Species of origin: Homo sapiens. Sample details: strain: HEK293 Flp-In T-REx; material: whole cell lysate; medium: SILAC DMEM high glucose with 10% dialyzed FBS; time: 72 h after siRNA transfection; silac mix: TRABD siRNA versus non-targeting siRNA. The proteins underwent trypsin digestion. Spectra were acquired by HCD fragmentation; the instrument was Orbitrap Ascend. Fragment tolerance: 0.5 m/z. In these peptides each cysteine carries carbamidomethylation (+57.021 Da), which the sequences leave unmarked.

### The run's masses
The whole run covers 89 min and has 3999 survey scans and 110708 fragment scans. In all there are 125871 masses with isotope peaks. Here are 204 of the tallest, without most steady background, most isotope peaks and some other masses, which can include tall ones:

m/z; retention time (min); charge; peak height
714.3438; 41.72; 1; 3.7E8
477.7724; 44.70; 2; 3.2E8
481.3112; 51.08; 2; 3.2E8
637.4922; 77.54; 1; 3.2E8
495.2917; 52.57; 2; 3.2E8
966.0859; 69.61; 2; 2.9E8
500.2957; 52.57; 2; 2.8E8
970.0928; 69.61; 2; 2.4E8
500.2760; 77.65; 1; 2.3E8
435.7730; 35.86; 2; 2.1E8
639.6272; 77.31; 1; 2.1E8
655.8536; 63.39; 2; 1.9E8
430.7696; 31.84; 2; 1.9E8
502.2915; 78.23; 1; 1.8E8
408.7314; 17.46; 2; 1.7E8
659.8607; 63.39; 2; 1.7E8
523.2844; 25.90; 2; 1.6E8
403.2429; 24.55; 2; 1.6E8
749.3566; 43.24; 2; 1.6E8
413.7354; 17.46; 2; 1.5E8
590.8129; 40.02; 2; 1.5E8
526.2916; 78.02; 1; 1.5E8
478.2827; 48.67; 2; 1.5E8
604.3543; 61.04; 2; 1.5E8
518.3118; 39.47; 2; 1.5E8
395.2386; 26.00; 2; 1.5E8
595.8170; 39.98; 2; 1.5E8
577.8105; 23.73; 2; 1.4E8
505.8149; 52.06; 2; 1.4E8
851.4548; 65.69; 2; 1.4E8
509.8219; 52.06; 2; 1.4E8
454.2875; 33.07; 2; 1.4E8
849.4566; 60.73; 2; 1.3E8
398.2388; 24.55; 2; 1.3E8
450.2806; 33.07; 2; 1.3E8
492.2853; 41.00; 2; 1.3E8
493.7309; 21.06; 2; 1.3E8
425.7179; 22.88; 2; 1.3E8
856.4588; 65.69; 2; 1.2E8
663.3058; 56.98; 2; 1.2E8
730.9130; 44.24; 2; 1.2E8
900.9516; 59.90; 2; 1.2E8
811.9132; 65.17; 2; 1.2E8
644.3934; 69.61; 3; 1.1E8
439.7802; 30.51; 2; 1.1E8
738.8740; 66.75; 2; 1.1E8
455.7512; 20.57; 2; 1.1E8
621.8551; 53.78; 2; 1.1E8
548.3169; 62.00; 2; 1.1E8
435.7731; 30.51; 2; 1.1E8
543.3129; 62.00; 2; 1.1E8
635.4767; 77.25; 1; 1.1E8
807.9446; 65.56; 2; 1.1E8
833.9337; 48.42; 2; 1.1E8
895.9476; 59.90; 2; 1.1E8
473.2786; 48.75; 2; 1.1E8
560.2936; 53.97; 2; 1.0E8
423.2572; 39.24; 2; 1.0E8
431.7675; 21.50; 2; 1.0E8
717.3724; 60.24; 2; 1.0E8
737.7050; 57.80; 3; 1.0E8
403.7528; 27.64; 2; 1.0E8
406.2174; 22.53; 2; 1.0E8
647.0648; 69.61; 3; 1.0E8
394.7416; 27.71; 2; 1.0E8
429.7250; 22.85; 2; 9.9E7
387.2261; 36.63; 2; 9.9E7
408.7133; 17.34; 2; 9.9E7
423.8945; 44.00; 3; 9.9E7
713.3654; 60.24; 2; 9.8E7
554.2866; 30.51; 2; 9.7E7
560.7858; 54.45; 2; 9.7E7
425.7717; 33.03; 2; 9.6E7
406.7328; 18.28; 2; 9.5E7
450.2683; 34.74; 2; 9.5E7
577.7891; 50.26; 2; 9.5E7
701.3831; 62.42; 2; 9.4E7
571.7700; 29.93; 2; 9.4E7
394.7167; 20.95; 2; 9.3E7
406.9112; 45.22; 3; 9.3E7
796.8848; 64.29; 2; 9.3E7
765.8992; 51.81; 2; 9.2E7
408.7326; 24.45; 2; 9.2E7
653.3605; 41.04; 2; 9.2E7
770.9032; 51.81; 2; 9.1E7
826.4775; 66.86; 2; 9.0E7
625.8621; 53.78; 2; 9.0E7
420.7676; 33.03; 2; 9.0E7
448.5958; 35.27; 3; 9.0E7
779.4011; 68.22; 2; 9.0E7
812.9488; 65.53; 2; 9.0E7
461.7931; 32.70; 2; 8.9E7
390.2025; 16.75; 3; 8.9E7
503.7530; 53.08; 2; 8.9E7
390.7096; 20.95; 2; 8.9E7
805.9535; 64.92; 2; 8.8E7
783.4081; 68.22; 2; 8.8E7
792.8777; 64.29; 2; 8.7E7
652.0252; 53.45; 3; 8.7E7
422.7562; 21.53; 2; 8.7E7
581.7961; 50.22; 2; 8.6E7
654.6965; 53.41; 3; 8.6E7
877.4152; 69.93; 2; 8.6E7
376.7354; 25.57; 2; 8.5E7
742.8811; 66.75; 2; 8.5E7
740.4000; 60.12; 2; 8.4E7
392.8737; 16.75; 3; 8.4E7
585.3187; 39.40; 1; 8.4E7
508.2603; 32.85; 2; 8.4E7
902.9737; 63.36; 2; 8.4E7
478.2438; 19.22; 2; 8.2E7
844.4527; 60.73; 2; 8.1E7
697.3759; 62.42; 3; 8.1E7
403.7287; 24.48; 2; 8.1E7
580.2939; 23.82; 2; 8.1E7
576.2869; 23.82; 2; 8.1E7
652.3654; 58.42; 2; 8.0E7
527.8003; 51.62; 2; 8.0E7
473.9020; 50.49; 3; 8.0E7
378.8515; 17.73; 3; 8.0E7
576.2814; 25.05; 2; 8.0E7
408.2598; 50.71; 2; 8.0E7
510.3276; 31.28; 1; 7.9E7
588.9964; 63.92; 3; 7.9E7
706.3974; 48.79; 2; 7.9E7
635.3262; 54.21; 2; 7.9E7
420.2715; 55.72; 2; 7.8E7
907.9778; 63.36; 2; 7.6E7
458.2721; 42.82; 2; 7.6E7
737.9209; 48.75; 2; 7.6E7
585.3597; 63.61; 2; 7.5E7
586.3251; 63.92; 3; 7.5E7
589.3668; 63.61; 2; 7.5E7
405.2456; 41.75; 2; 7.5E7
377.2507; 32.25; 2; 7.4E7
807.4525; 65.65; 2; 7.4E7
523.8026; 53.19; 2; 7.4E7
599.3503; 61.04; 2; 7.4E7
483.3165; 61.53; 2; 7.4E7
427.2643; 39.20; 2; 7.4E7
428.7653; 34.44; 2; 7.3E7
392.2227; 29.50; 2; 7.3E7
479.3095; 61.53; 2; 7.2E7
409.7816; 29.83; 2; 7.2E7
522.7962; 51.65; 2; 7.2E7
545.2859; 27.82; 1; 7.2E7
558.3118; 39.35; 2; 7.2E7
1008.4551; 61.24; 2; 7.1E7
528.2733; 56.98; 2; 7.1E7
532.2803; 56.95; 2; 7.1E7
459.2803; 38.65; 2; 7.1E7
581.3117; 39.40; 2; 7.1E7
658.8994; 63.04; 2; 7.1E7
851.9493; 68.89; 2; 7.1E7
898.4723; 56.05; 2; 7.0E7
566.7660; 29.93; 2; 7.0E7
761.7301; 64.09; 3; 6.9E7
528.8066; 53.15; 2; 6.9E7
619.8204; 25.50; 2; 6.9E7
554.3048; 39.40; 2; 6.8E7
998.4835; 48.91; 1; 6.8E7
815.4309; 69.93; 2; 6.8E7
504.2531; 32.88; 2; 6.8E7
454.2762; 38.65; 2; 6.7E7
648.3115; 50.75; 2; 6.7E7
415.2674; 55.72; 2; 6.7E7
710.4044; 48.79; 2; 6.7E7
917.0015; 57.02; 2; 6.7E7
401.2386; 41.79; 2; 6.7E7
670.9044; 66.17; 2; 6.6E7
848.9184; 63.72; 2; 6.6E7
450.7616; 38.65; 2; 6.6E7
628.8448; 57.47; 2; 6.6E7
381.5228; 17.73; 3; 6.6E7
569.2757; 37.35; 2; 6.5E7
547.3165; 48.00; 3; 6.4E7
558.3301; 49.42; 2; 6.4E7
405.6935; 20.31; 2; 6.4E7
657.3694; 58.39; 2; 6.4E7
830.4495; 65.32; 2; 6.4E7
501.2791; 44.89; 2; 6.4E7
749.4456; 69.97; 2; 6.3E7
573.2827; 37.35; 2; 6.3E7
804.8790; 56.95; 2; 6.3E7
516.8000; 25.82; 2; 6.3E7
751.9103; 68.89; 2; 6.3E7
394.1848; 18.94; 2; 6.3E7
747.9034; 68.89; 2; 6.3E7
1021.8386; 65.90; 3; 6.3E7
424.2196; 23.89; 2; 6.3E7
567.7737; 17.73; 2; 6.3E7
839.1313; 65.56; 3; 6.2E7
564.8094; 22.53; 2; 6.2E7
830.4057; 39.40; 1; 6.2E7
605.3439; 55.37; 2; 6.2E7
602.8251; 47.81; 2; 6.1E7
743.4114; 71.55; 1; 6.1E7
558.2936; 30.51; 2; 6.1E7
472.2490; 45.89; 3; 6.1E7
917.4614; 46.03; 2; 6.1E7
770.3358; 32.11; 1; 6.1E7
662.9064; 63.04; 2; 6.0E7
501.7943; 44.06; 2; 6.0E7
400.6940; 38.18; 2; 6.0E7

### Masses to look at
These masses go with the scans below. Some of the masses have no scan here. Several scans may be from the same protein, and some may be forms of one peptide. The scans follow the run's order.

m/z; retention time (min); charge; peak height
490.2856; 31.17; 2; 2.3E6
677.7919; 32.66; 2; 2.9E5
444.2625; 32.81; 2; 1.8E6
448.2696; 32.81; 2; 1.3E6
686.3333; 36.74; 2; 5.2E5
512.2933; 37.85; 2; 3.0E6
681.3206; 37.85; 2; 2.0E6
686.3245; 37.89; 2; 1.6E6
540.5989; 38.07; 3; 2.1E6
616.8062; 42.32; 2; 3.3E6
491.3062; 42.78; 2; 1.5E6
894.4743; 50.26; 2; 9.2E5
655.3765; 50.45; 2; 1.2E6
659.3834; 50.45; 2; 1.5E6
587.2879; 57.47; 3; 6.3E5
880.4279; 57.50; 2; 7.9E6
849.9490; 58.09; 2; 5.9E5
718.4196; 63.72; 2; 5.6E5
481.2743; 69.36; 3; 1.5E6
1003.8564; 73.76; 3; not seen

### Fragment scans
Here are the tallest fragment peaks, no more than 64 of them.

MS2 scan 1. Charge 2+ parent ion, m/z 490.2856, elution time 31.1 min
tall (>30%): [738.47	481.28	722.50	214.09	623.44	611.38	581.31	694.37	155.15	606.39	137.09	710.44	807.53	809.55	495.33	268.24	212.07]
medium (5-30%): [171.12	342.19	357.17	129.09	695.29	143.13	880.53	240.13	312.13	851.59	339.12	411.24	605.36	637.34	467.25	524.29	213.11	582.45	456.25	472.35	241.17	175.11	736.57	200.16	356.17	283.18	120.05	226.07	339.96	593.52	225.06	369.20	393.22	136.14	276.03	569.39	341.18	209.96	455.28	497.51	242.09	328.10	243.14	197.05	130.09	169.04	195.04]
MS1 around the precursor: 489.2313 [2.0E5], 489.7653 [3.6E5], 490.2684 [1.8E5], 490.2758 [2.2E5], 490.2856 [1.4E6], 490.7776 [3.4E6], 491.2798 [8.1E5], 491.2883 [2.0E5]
Best match: QEVQNLIK[Label:13C(6)15N(2)]
P(correct): 0.99
What each peak is:
precursor-H2O^2	481.28
y6	722.50
y5	623.44
b5-H2O	581.31
b6-H2O	694.37
y1	155.15
y1-H2O	137.09
y4	495.33
y2	268.24
b3	357.17
b6-H2O 13C	695.29
b2-H2O	240.13
y7	851.59
b3-H2O	339.12
b4-H2O	467.25
b5-H2O 13C	582.45

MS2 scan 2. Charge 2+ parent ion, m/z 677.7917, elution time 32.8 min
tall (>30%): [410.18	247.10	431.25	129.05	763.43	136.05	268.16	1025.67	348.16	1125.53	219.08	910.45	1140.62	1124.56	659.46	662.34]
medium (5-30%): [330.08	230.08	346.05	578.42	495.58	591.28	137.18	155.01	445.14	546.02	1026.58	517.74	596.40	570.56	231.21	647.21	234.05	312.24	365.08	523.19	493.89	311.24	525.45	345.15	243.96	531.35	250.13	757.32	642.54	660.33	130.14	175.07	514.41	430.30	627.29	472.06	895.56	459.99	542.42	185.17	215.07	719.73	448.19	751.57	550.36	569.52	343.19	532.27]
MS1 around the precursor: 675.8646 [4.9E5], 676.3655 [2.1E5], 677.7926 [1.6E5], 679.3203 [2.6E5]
Best match: VDDDFTAQDYR[Label:13C(6)15N(4)]
P(correct): 0.99
What each peak is:
y6	763.43
Y immonium	136.05
y8	1025.67
y2	348.16
y7	910.45
y9	1140.62
y5	662.34
b3	330.08
y4	591.28
b4	445.14
y8 13C	1026.58
y1	185.17
b2	215.07

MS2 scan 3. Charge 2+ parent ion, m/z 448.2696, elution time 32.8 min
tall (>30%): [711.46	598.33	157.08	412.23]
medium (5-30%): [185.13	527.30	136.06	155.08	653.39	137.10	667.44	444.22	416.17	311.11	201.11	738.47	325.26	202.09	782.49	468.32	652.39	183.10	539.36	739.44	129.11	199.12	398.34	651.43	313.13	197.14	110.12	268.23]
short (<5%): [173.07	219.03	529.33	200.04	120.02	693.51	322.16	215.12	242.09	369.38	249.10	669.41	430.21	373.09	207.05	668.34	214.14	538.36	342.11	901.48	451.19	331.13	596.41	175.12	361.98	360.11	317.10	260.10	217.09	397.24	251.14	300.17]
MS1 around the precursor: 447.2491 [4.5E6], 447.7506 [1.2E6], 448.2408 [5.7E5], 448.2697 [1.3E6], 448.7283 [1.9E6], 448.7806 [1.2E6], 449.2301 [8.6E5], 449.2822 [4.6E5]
Best match: ALIADSGLK[Label:13C(6)15N(2)]
P(correct): 0.99
What each peak is:
y7	711.46
y6	598.33
a2	157.08
y4	412.23
b2	185.13
y5	527.30
y1	155.08
y3	325.26
y2	268.23
y7-H2O	693.51
b4	369.38
y2-NH3	251.14

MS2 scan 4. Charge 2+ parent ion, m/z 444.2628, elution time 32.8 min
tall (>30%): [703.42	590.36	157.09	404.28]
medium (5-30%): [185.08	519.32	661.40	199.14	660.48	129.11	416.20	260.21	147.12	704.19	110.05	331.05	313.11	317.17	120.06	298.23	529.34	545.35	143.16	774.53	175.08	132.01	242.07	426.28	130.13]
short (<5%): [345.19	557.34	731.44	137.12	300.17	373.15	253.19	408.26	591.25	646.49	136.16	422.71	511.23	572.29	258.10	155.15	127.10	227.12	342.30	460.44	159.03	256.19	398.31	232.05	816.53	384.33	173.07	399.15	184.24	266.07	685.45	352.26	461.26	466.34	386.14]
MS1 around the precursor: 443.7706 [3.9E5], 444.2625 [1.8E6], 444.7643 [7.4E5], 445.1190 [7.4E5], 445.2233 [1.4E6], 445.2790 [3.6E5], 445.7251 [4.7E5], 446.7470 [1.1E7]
Against scan 3, this peptide measures about 8.01 Da lighter. Shared peaks include scan 3's b2. Shifted by that mass: scan 3's y1 to 147.12, y2 to 260.21, y3 to 317.17, y4 to 404.28, y5 to 519.32.
Best match: ALIADSGLK
P(correct): 0.99
What each peak is:
y7	703.42
y6	590.36
a2	157.09
y4	404.28
b2	185.08
y5	519.32
y1-H2O	129.11
y2	260.21
y1	147.12
y3	317.17
b3	298.23
y3-NH3	300.17
y6 13C	591.25
y6-H2O	572.29
y8	816.53
y7-H2O	685.45
b5-H2O	466.34

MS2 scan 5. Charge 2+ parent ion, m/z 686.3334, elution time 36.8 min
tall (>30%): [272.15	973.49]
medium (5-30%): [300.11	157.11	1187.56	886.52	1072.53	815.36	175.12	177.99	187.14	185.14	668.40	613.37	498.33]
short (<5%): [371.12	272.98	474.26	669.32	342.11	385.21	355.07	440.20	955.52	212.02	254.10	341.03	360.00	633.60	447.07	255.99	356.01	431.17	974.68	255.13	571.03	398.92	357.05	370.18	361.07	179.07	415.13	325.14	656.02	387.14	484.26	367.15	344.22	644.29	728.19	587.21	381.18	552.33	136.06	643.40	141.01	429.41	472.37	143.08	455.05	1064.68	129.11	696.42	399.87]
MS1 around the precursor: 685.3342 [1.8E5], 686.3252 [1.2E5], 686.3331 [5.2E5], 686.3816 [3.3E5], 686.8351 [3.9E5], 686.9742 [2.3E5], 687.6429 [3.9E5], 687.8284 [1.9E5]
Best match: ALDVSASDDEIAR[Label:13C(6)15N(4)]
P(correct): 0.98
What each peak is:
a3	272.15
y9	973.49
b3	300.11
a2	157.11
y11 or b12	1187.56
y8	886.52
y10	1072.53
y7	815.36
y5	613.37
y4	498.33
y9-H2O	955.52
y9 13C	974.68
b7	644.29
b4-H2O	381.18

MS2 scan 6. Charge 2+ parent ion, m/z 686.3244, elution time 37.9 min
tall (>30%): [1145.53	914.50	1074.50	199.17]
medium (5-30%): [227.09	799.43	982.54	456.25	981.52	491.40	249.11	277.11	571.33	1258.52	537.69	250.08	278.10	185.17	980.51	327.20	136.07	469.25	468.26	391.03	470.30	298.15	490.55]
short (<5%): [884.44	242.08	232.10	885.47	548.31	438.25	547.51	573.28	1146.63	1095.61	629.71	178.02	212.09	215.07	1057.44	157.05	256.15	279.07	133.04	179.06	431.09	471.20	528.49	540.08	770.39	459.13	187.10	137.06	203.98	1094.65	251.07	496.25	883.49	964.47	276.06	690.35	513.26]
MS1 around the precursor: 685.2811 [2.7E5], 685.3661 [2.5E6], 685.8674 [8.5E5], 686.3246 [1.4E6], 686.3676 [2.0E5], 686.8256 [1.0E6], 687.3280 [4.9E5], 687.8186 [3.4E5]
Best match: ILACDDLDEAAR[Label:13C(6)15N(4)]
P(correct): 0.99
What each peak is:
y10	1145.53
y8	914.50
y9	1074.50
a2	199.17
b2	227.09
y7	799.43
y4	456.25
y5	571.33
y11	1258.52
y9^2	537.69
y1	185.17
y3	327.20
b3	298.15
y4-H2O	438.25
b5	573.28
y10 13C	1146.63
y9-NH3	1057.44
y2	256.15

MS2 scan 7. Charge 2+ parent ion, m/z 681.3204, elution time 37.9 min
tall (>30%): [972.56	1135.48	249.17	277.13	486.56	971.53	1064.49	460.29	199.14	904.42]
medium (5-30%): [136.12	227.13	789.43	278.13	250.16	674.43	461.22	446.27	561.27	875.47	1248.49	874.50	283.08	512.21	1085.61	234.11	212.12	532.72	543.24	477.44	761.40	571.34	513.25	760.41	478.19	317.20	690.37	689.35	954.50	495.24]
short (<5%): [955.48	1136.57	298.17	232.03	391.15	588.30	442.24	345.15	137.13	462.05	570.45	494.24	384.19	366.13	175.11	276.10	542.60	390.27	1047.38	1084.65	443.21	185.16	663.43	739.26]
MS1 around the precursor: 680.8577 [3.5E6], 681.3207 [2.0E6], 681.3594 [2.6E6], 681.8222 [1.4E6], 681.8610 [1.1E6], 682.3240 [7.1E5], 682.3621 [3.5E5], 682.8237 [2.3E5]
Relative to scan 6, this peptide measures about 10.01 Da lighter. Shared peaks include that scan's b2 and b3. Moved by the same mass: that scan's y1 to 175.11, y3 to 317.20, y4 to 446.27, y5 to 561.27, y7 to 789.43.
Best match: ILACDDLDEAAR
P(correct): 0.99
What each peak is:
y10	1135.48
y9	1064.49
a2	199.14
y8	904.42
b2	227.13
y7	789.43
y6	674.43
y4	446.27
y5	561.27
y11	1248.49
y9^2	532.72
y5-H2O	543.24
y3	317.20
y10 13C	1136.57
b3	298.17
y1	175.11
y9-NH3	1047.38

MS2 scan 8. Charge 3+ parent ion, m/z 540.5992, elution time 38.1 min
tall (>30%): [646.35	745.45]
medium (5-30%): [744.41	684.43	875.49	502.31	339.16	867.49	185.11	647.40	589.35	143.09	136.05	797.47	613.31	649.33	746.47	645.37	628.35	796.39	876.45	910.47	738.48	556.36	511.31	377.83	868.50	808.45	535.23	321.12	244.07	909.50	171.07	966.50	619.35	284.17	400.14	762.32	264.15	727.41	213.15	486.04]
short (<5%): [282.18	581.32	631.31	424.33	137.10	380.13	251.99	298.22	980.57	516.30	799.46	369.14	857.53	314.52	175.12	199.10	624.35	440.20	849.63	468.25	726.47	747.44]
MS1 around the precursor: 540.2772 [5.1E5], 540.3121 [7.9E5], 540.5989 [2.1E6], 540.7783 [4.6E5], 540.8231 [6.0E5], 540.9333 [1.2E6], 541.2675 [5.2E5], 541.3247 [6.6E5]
Best match: IDK[Label:13C(6)15N(2)]TDYMVGSYGPR[Label:13C(6)15N(4)]
P(correct): 0.99
What each peak is:
y6	646.35
y7	745.45
b6	744.41
b7	875.49
y4	502.31
y3	339.16
y1	185.11
y6 13C	647.40
y5	589.35
Y immonium	136.05
y7 13C	746.47
y11^2 or y6-H2O	628.35
y9-H2O^2	511.31
y2	282.18
b5	581.32
b9^2	516.30
b6-H2O	726.47

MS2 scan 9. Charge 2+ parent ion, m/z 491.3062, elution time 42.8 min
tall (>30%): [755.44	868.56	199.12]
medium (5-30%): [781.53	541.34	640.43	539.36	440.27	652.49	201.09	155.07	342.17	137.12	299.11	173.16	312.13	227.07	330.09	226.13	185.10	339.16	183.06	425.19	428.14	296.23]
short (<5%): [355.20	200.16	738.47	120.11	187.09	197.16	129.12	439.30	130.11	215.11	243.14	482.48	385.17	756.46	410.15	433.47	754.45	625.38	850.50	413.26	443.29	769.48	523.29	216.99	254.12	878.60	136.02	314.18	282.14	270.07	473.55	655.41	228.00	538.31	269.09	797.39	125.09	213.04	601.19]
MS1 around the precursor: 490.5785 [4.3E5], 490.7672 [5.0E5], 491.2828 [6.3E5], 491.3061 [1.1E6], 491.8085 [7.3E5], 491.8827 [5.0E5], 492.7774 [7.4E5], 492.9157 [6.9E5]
Best match: LSEIVTLAK[Label:13C(6)15N(2)]
P(correct): 0.99
What each peak is:
y8	868.56
y7	781.53
y5	539.36
y4	440.27
y6	652.49
b2	201.09
y1	155.07
y1-H2O	137.12
a2	173.16
b3-H2O	312.13
b3	330.09
y2	226.13
y3	339.16
b2-H2O	183.06
b4-H2O	425.19
b7-H2O	738.47
b7	756.46
b6-H2O	625.38
y8-H2O	850.50
b4	443.29

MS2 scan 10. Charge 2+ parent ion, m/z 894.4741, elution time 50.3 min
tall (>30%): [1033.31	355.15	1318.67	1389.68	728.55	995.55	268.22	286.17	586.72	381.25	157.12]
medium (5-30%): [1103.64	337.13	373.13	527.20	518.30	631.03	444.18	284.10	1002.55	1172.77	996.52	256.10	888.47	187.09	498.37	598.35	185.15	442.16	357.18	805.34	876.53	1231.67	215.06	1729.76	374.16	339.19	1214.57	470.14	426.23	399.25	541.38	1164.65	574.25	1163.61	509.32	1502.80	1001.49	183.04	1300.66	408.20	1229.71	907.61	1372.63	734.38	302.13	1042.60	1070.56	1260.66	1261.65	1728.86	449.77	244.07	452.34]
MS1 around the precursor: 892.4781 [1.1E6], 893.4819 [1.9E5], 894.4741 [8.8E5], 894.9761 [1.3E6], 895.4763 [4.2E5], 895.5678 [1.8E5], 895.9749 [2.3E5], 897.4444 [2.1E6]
Best match: AITIASQTNCPLYVTK[Label:13C(6)15N(2)]
P(correct): 0.99
What each peak is:
y3	355.15
y11	1318.67
y12	1389.68
y6	728.55
b3-H2O	268.22
b3	286.17
b4-H2O	381.25
a2	157.12
y9	1103.64
y3-H2O	337.13
y4	518.30
y8	1002.55
y2	256.10
y7	888.47
b2	185.15
y10	1231.67
y10-NH3	1214.57
b4	399.25
y13	1502.80
y11-H2O	1300.66
y12-NH3	1372.63
b5-H2O	452.34

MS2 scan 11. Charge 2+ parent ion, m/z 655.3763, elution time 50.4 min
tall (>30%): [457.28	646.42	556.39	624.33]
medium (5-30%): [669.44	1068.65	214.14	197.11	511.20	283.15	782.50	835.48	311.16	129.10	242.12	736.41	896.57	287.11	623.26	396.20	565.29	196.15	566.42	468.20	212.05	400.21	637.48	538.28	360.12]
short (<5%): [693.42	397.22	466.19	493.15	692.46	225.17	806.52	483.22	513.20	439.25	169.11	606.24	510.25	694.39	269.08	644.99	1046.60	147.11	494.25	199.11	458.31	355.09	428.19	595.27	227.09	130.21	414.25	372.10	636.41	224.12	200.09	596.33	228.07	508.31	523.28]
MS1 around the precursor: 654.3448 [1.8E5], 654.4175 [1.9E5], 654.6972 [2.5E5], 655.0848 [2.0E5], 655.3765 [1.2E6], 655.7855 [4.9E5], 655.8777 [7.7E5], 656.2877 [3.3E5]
Best match: QIGDNLIVPGGVK
P(correct): 0.99
What each peak is:
y5	457.28
precursor-H2O^2	646.42
y6	556.39
b6-NH3	624.33
y7	669.44
y11	1068.65
a2	214.14
b5-NH3	511.20
y8	782.50
b8-H2O	835.48
y1-H2O	129.10
b2	242.12
b7-H2O	736.41
y9	896.57
b6-H2O	623.26
b4-H2O	396.20
y4	360.12
b2-NH3	225.17
y5-H2O	439.25
b5-H2O	510.25
b11-H2O	1046.60
y1	147.11
y5 13C	458.31
b4	414.25
b2-H2O	224.12

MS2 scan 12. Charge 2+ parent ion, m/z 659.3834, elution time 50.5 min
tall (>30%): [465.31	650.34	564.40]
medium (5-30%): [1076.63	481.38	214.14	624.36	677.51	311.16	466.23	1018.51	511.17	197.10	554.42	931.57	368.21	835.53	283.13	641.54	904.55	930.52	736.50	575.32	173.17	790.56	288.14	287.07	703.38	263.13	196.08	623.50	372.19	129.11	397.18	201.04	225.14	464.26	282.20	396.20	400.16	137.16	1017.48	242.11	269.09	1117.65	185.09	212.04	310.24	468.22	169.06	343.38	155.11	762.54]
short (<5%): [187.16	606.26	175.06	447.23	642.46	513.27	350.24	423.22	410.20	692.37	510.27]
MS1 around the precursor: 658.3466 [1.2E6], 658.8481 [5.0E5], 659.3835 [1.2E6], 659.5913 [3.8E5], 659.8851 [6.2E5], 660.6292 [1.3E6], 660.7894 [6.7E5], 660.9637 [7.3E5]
Relative to scan 11, the neutral mass is about 8.01 Da heavier. The peaks in common include that scan's b2. Moved by the same mass: that scan's y1 to 155.11, y4 to 368.21, y5 to 465.31, y6 to 564.40, y7 to 677.51.
Best match: QIGDNLIVPGGVK[Label:13C(6)15N(2)]
P(correct): 0.99
What each peak is:
y5	465.31
precursor-H2O^2	650.34
y6	564.40
y11	1076.63
a2	214.14
b6-NH3	624.36
y7	677.51
y3	311.16
y5 13C	466.23
b5-NH3	511.17
y4	368.21
b8-H2O	835.53
y9	904.55
b7-H2O	736.50
y8	790.56
b4-NH3	397.18
b2-NH3	225.14
b3-NH3	282.20
b4-H2O	396.20
y1-H2O	137.16
b2	242.11
y1	155.11
y5-H2O	447.23
y4-H2O	350.24
b5-H2O	510.27

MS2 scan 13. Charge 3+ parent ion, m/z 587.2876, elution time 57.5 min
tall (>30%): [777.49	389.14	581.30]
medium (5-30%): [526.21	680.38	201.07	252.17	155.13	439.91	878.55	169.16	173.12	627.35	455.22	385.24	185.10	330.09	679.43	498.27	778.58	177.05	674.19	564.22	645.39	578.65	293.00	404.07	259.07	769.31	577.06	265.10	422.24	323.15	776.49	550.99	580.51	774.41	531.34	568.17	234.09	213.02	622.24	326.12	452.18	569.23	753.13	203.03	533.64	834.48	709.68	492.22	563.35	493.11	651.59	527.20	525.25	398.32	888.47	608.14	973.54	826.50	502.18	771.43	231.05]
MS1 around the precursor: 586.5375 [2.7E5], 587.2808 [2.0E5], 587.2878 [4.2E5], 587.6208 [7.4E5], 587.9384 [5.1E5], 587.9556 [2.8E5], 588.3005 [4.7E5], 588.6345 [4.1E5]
Best match: AEEYEFLTPVEEAPK[Label:13C(6)15N(2)]
P(correct): 0.99
What each peak is:
y7	777.49
y7^2	389.14
y5	581.30
y6	680.38
b2	201.07
y2	252.17
y1	155.13
y8^2	439.91
y8	878.55
a2	173.12
b3	330.09
y7 13C	778.58
b6	769.31
y3	323.15
b5	622.24
y4	452.18
b8^2	492.22
y9-H2O	973.54
y13-H2O^2	771.43

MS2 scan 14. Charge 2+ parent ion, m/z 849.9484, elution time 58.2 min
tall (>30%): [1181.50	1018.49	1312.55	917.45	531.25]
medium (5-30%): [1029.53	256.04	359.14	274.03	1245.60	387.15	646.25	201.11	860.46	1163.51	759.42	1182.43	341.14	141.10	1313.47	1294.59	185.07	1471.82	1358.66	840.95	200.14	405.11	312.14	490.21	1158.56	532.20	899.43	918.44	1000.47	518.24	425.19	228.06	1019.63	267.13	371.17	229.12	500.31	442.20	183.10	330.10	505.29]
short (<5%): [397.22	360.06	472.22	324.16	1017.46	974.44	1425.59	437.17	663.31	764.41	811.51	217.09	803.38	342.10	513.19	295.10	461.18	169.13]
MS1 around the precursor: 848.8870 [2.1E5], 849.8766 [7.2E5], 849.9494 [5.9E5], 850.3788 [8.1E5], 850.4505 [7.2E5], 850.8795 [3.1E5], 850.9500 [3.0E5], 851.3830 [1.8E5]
Best match: QVLLSEPEEAAALYR[Label:13C(6)15N(4)]
P(correct): 0.90
What each peak is:
y9	1029.53
y11	1245.60
b3	341.14
y1	185.07
y13	1471.82
y12	1358.66
precursor-H2O^2	840.95
a2	200.14
y10	1158.56
b2	228.06
y2-H2O	330.10
b3-NH3	324.16
b4-NH3	437.17
y7	803.38
y3	461.18

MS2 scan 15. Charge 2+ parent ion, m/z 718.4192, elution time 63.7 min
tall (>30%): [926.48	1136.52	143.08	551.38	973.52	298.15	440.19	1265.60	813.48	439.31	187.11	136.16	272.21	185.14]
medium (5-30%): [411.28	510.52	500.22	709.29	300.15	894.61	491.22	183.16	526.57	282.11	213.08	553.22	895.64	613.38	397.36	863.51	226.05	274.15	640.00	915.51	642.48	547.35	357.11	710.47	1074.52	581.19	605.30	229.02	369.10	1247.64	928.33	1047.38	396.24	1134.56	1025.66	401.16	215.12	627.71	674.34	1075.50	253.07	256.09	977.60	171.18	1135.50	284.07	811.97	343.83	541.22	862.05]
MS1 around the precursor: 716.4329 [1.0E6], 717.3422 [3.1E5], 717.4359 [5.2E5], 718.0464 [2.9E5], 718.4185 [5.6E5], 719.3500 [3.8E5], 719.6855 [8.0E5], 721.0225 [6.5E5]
Best match: no confident match

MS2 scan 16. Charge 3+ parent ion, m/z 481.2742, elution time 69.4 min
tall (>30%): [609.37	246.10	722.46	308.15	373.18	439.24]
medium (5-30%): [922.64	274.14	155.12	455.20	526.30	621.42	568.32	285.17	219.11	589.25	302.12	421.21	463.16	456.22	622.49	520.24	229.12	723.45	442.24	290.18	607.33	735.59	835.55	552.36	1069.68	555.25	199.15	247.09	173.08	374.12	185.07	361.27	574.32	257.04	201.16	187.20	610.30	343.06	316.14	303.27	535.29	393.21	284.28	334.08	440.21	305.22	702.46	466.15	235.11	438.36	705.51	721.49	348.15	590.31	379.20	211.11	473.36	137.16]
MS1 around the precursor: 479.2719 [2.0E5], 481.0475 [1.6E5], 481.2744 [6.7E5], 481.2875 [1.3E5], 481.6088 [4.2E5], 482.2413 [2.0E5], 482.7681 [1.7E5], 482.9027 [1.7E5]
Best match: CLVFSLIGLHFK[Label:13C(6)15N(2)]
P(correct): 0.99
What each peak is:
y5	609.37
a2	246.10
y6	722.46
y8^3	308.15
b3	373.18
y3	439.24
y8	922.64
b2	274.14
y1	155.12
y9-H2O^2	526.30
y2-NH3	285.17
b5-H2O	589.25
y2	302.12
y3-H2O	421.21
b4	520.24
y6 13C	723.45
b5	607.33
y7	835.55
y4	552.36
y9	1069.68
b3 13C	374.12
y5 13C	610.30
y9^2 or y4-NH3	535.29
y2-H2O	284.28
y3 13C	440.21
y5^2	305.22
y6-NH3	705.51
b5-H2O 13C	590.31
y1-H2O	137.16

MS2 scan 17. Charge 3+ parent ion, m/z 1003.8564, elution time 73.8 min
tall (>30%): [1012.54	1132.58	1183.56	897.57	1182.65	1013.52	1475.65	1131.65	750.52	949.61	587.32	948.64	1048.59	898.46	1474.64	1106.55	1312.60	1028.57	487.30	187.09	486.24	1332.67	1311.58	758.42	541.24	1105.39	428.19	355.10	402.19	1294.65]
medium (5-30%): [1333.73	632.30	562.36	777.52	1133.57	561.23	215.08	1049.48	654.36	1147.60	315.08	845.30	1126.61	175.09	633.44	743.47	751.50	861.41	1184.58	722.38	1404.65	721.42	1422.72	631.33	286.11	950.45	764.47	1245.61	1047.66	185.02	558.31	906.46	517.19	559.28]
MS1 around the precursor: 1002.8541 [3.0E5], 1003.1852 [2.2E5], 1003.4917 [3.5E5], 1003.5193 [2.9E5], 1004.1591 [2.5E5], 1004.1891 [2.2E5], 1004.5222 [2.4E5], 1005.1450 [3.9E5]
Best match: no confident match

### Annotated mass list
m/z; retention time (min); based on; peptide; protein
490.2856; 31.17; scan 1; QEVQNLIK[Label:13C(6)15N(2)]; DPYSL3
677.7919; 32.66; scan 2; VDDDFTAQDYR[Label:13C(6)15N(4)]; CRLF3
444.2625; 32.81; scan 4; ALIADSGLK; SUCLA2
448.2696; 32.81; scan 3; ALIADSGLK[Label:13C(6)15N(2)]; SUCLA2
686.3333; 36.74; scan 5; ALDVSASDDEIAR[Label:13C(6)15N(4)]; APEH
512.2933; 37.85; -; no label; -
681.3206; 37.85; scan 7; ILACDDLDEAAR; SUCLA2
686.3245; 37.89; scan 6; ILACDDLDEAAR[Label:13C(6)15N(4)]; SUCLA2
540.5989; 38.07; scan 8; IDK[Label:13C(6)15N(2)]TDYMVGSYGPR[Label:13C(6)15N(4)]; ARHGDIA
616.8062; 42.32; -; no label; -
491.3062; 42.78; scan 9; LSEIVTLAK[Label:13C(6)15N(2)]; SUCLA2
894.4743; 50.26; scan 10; AITIASQTNCPLYVTK[Label:13C(6)15N(2)]; DPYSL3
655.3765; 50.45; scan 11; QIGDNLIVPGGVK; DPYSL3
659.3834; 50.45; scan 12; QIGDNLIVPGGVK[Label:13C(6)15N(2)]; DPYSL3
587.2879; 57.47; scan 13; AEEYEFLTPVEEAPK[Label:13C(6)15N(2)]; ARHGDIA
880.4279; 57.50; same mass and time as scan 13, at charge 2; AEEYEFLTPVEEAPK[Label:13C(6)15N(2)]; ARHGDIA
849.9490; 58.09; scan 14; QVLLSEPEEAAALYR[Label:13C(6)15N(4)]; APEH
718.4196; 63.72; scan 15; no label; -
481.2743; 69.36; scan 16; CLVFSLIGLHFK[Label:13C(6)15N(2)]; MAGOHB (or a close relative)
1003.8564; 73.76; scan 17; no label; -

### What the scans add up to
- Scans 1, 10, 11 and 12: 3 peptides of Dihydropyrimidinase-related protein 3 (DPYSL3, Q14195). These scans cover residues 44-56, 150-157 and 239-254 of its 570 residues.
- Scans 3, 4, 6, 7 and 9: 3 peptides of Succinate--CoA ligase [ADP-forming] subunit beta, mitochondrial (SUCLA2, Q9P2R7). These scans cover residues 418-438 and 443-451 of its 463 residues.
- Scans 5 and 14: 2 peptides of Acylamino-acid-releasing enzyme (APEH, P13798). These scans cover residues 4-18 and 181-193 of its 732 residues.
- Scans 8 and 13: 2 peptides of Rho GDP-dissociation inhibitor 1 (ARHGDIA, P52565). These scans cover residues 139-167 of its 204 residues.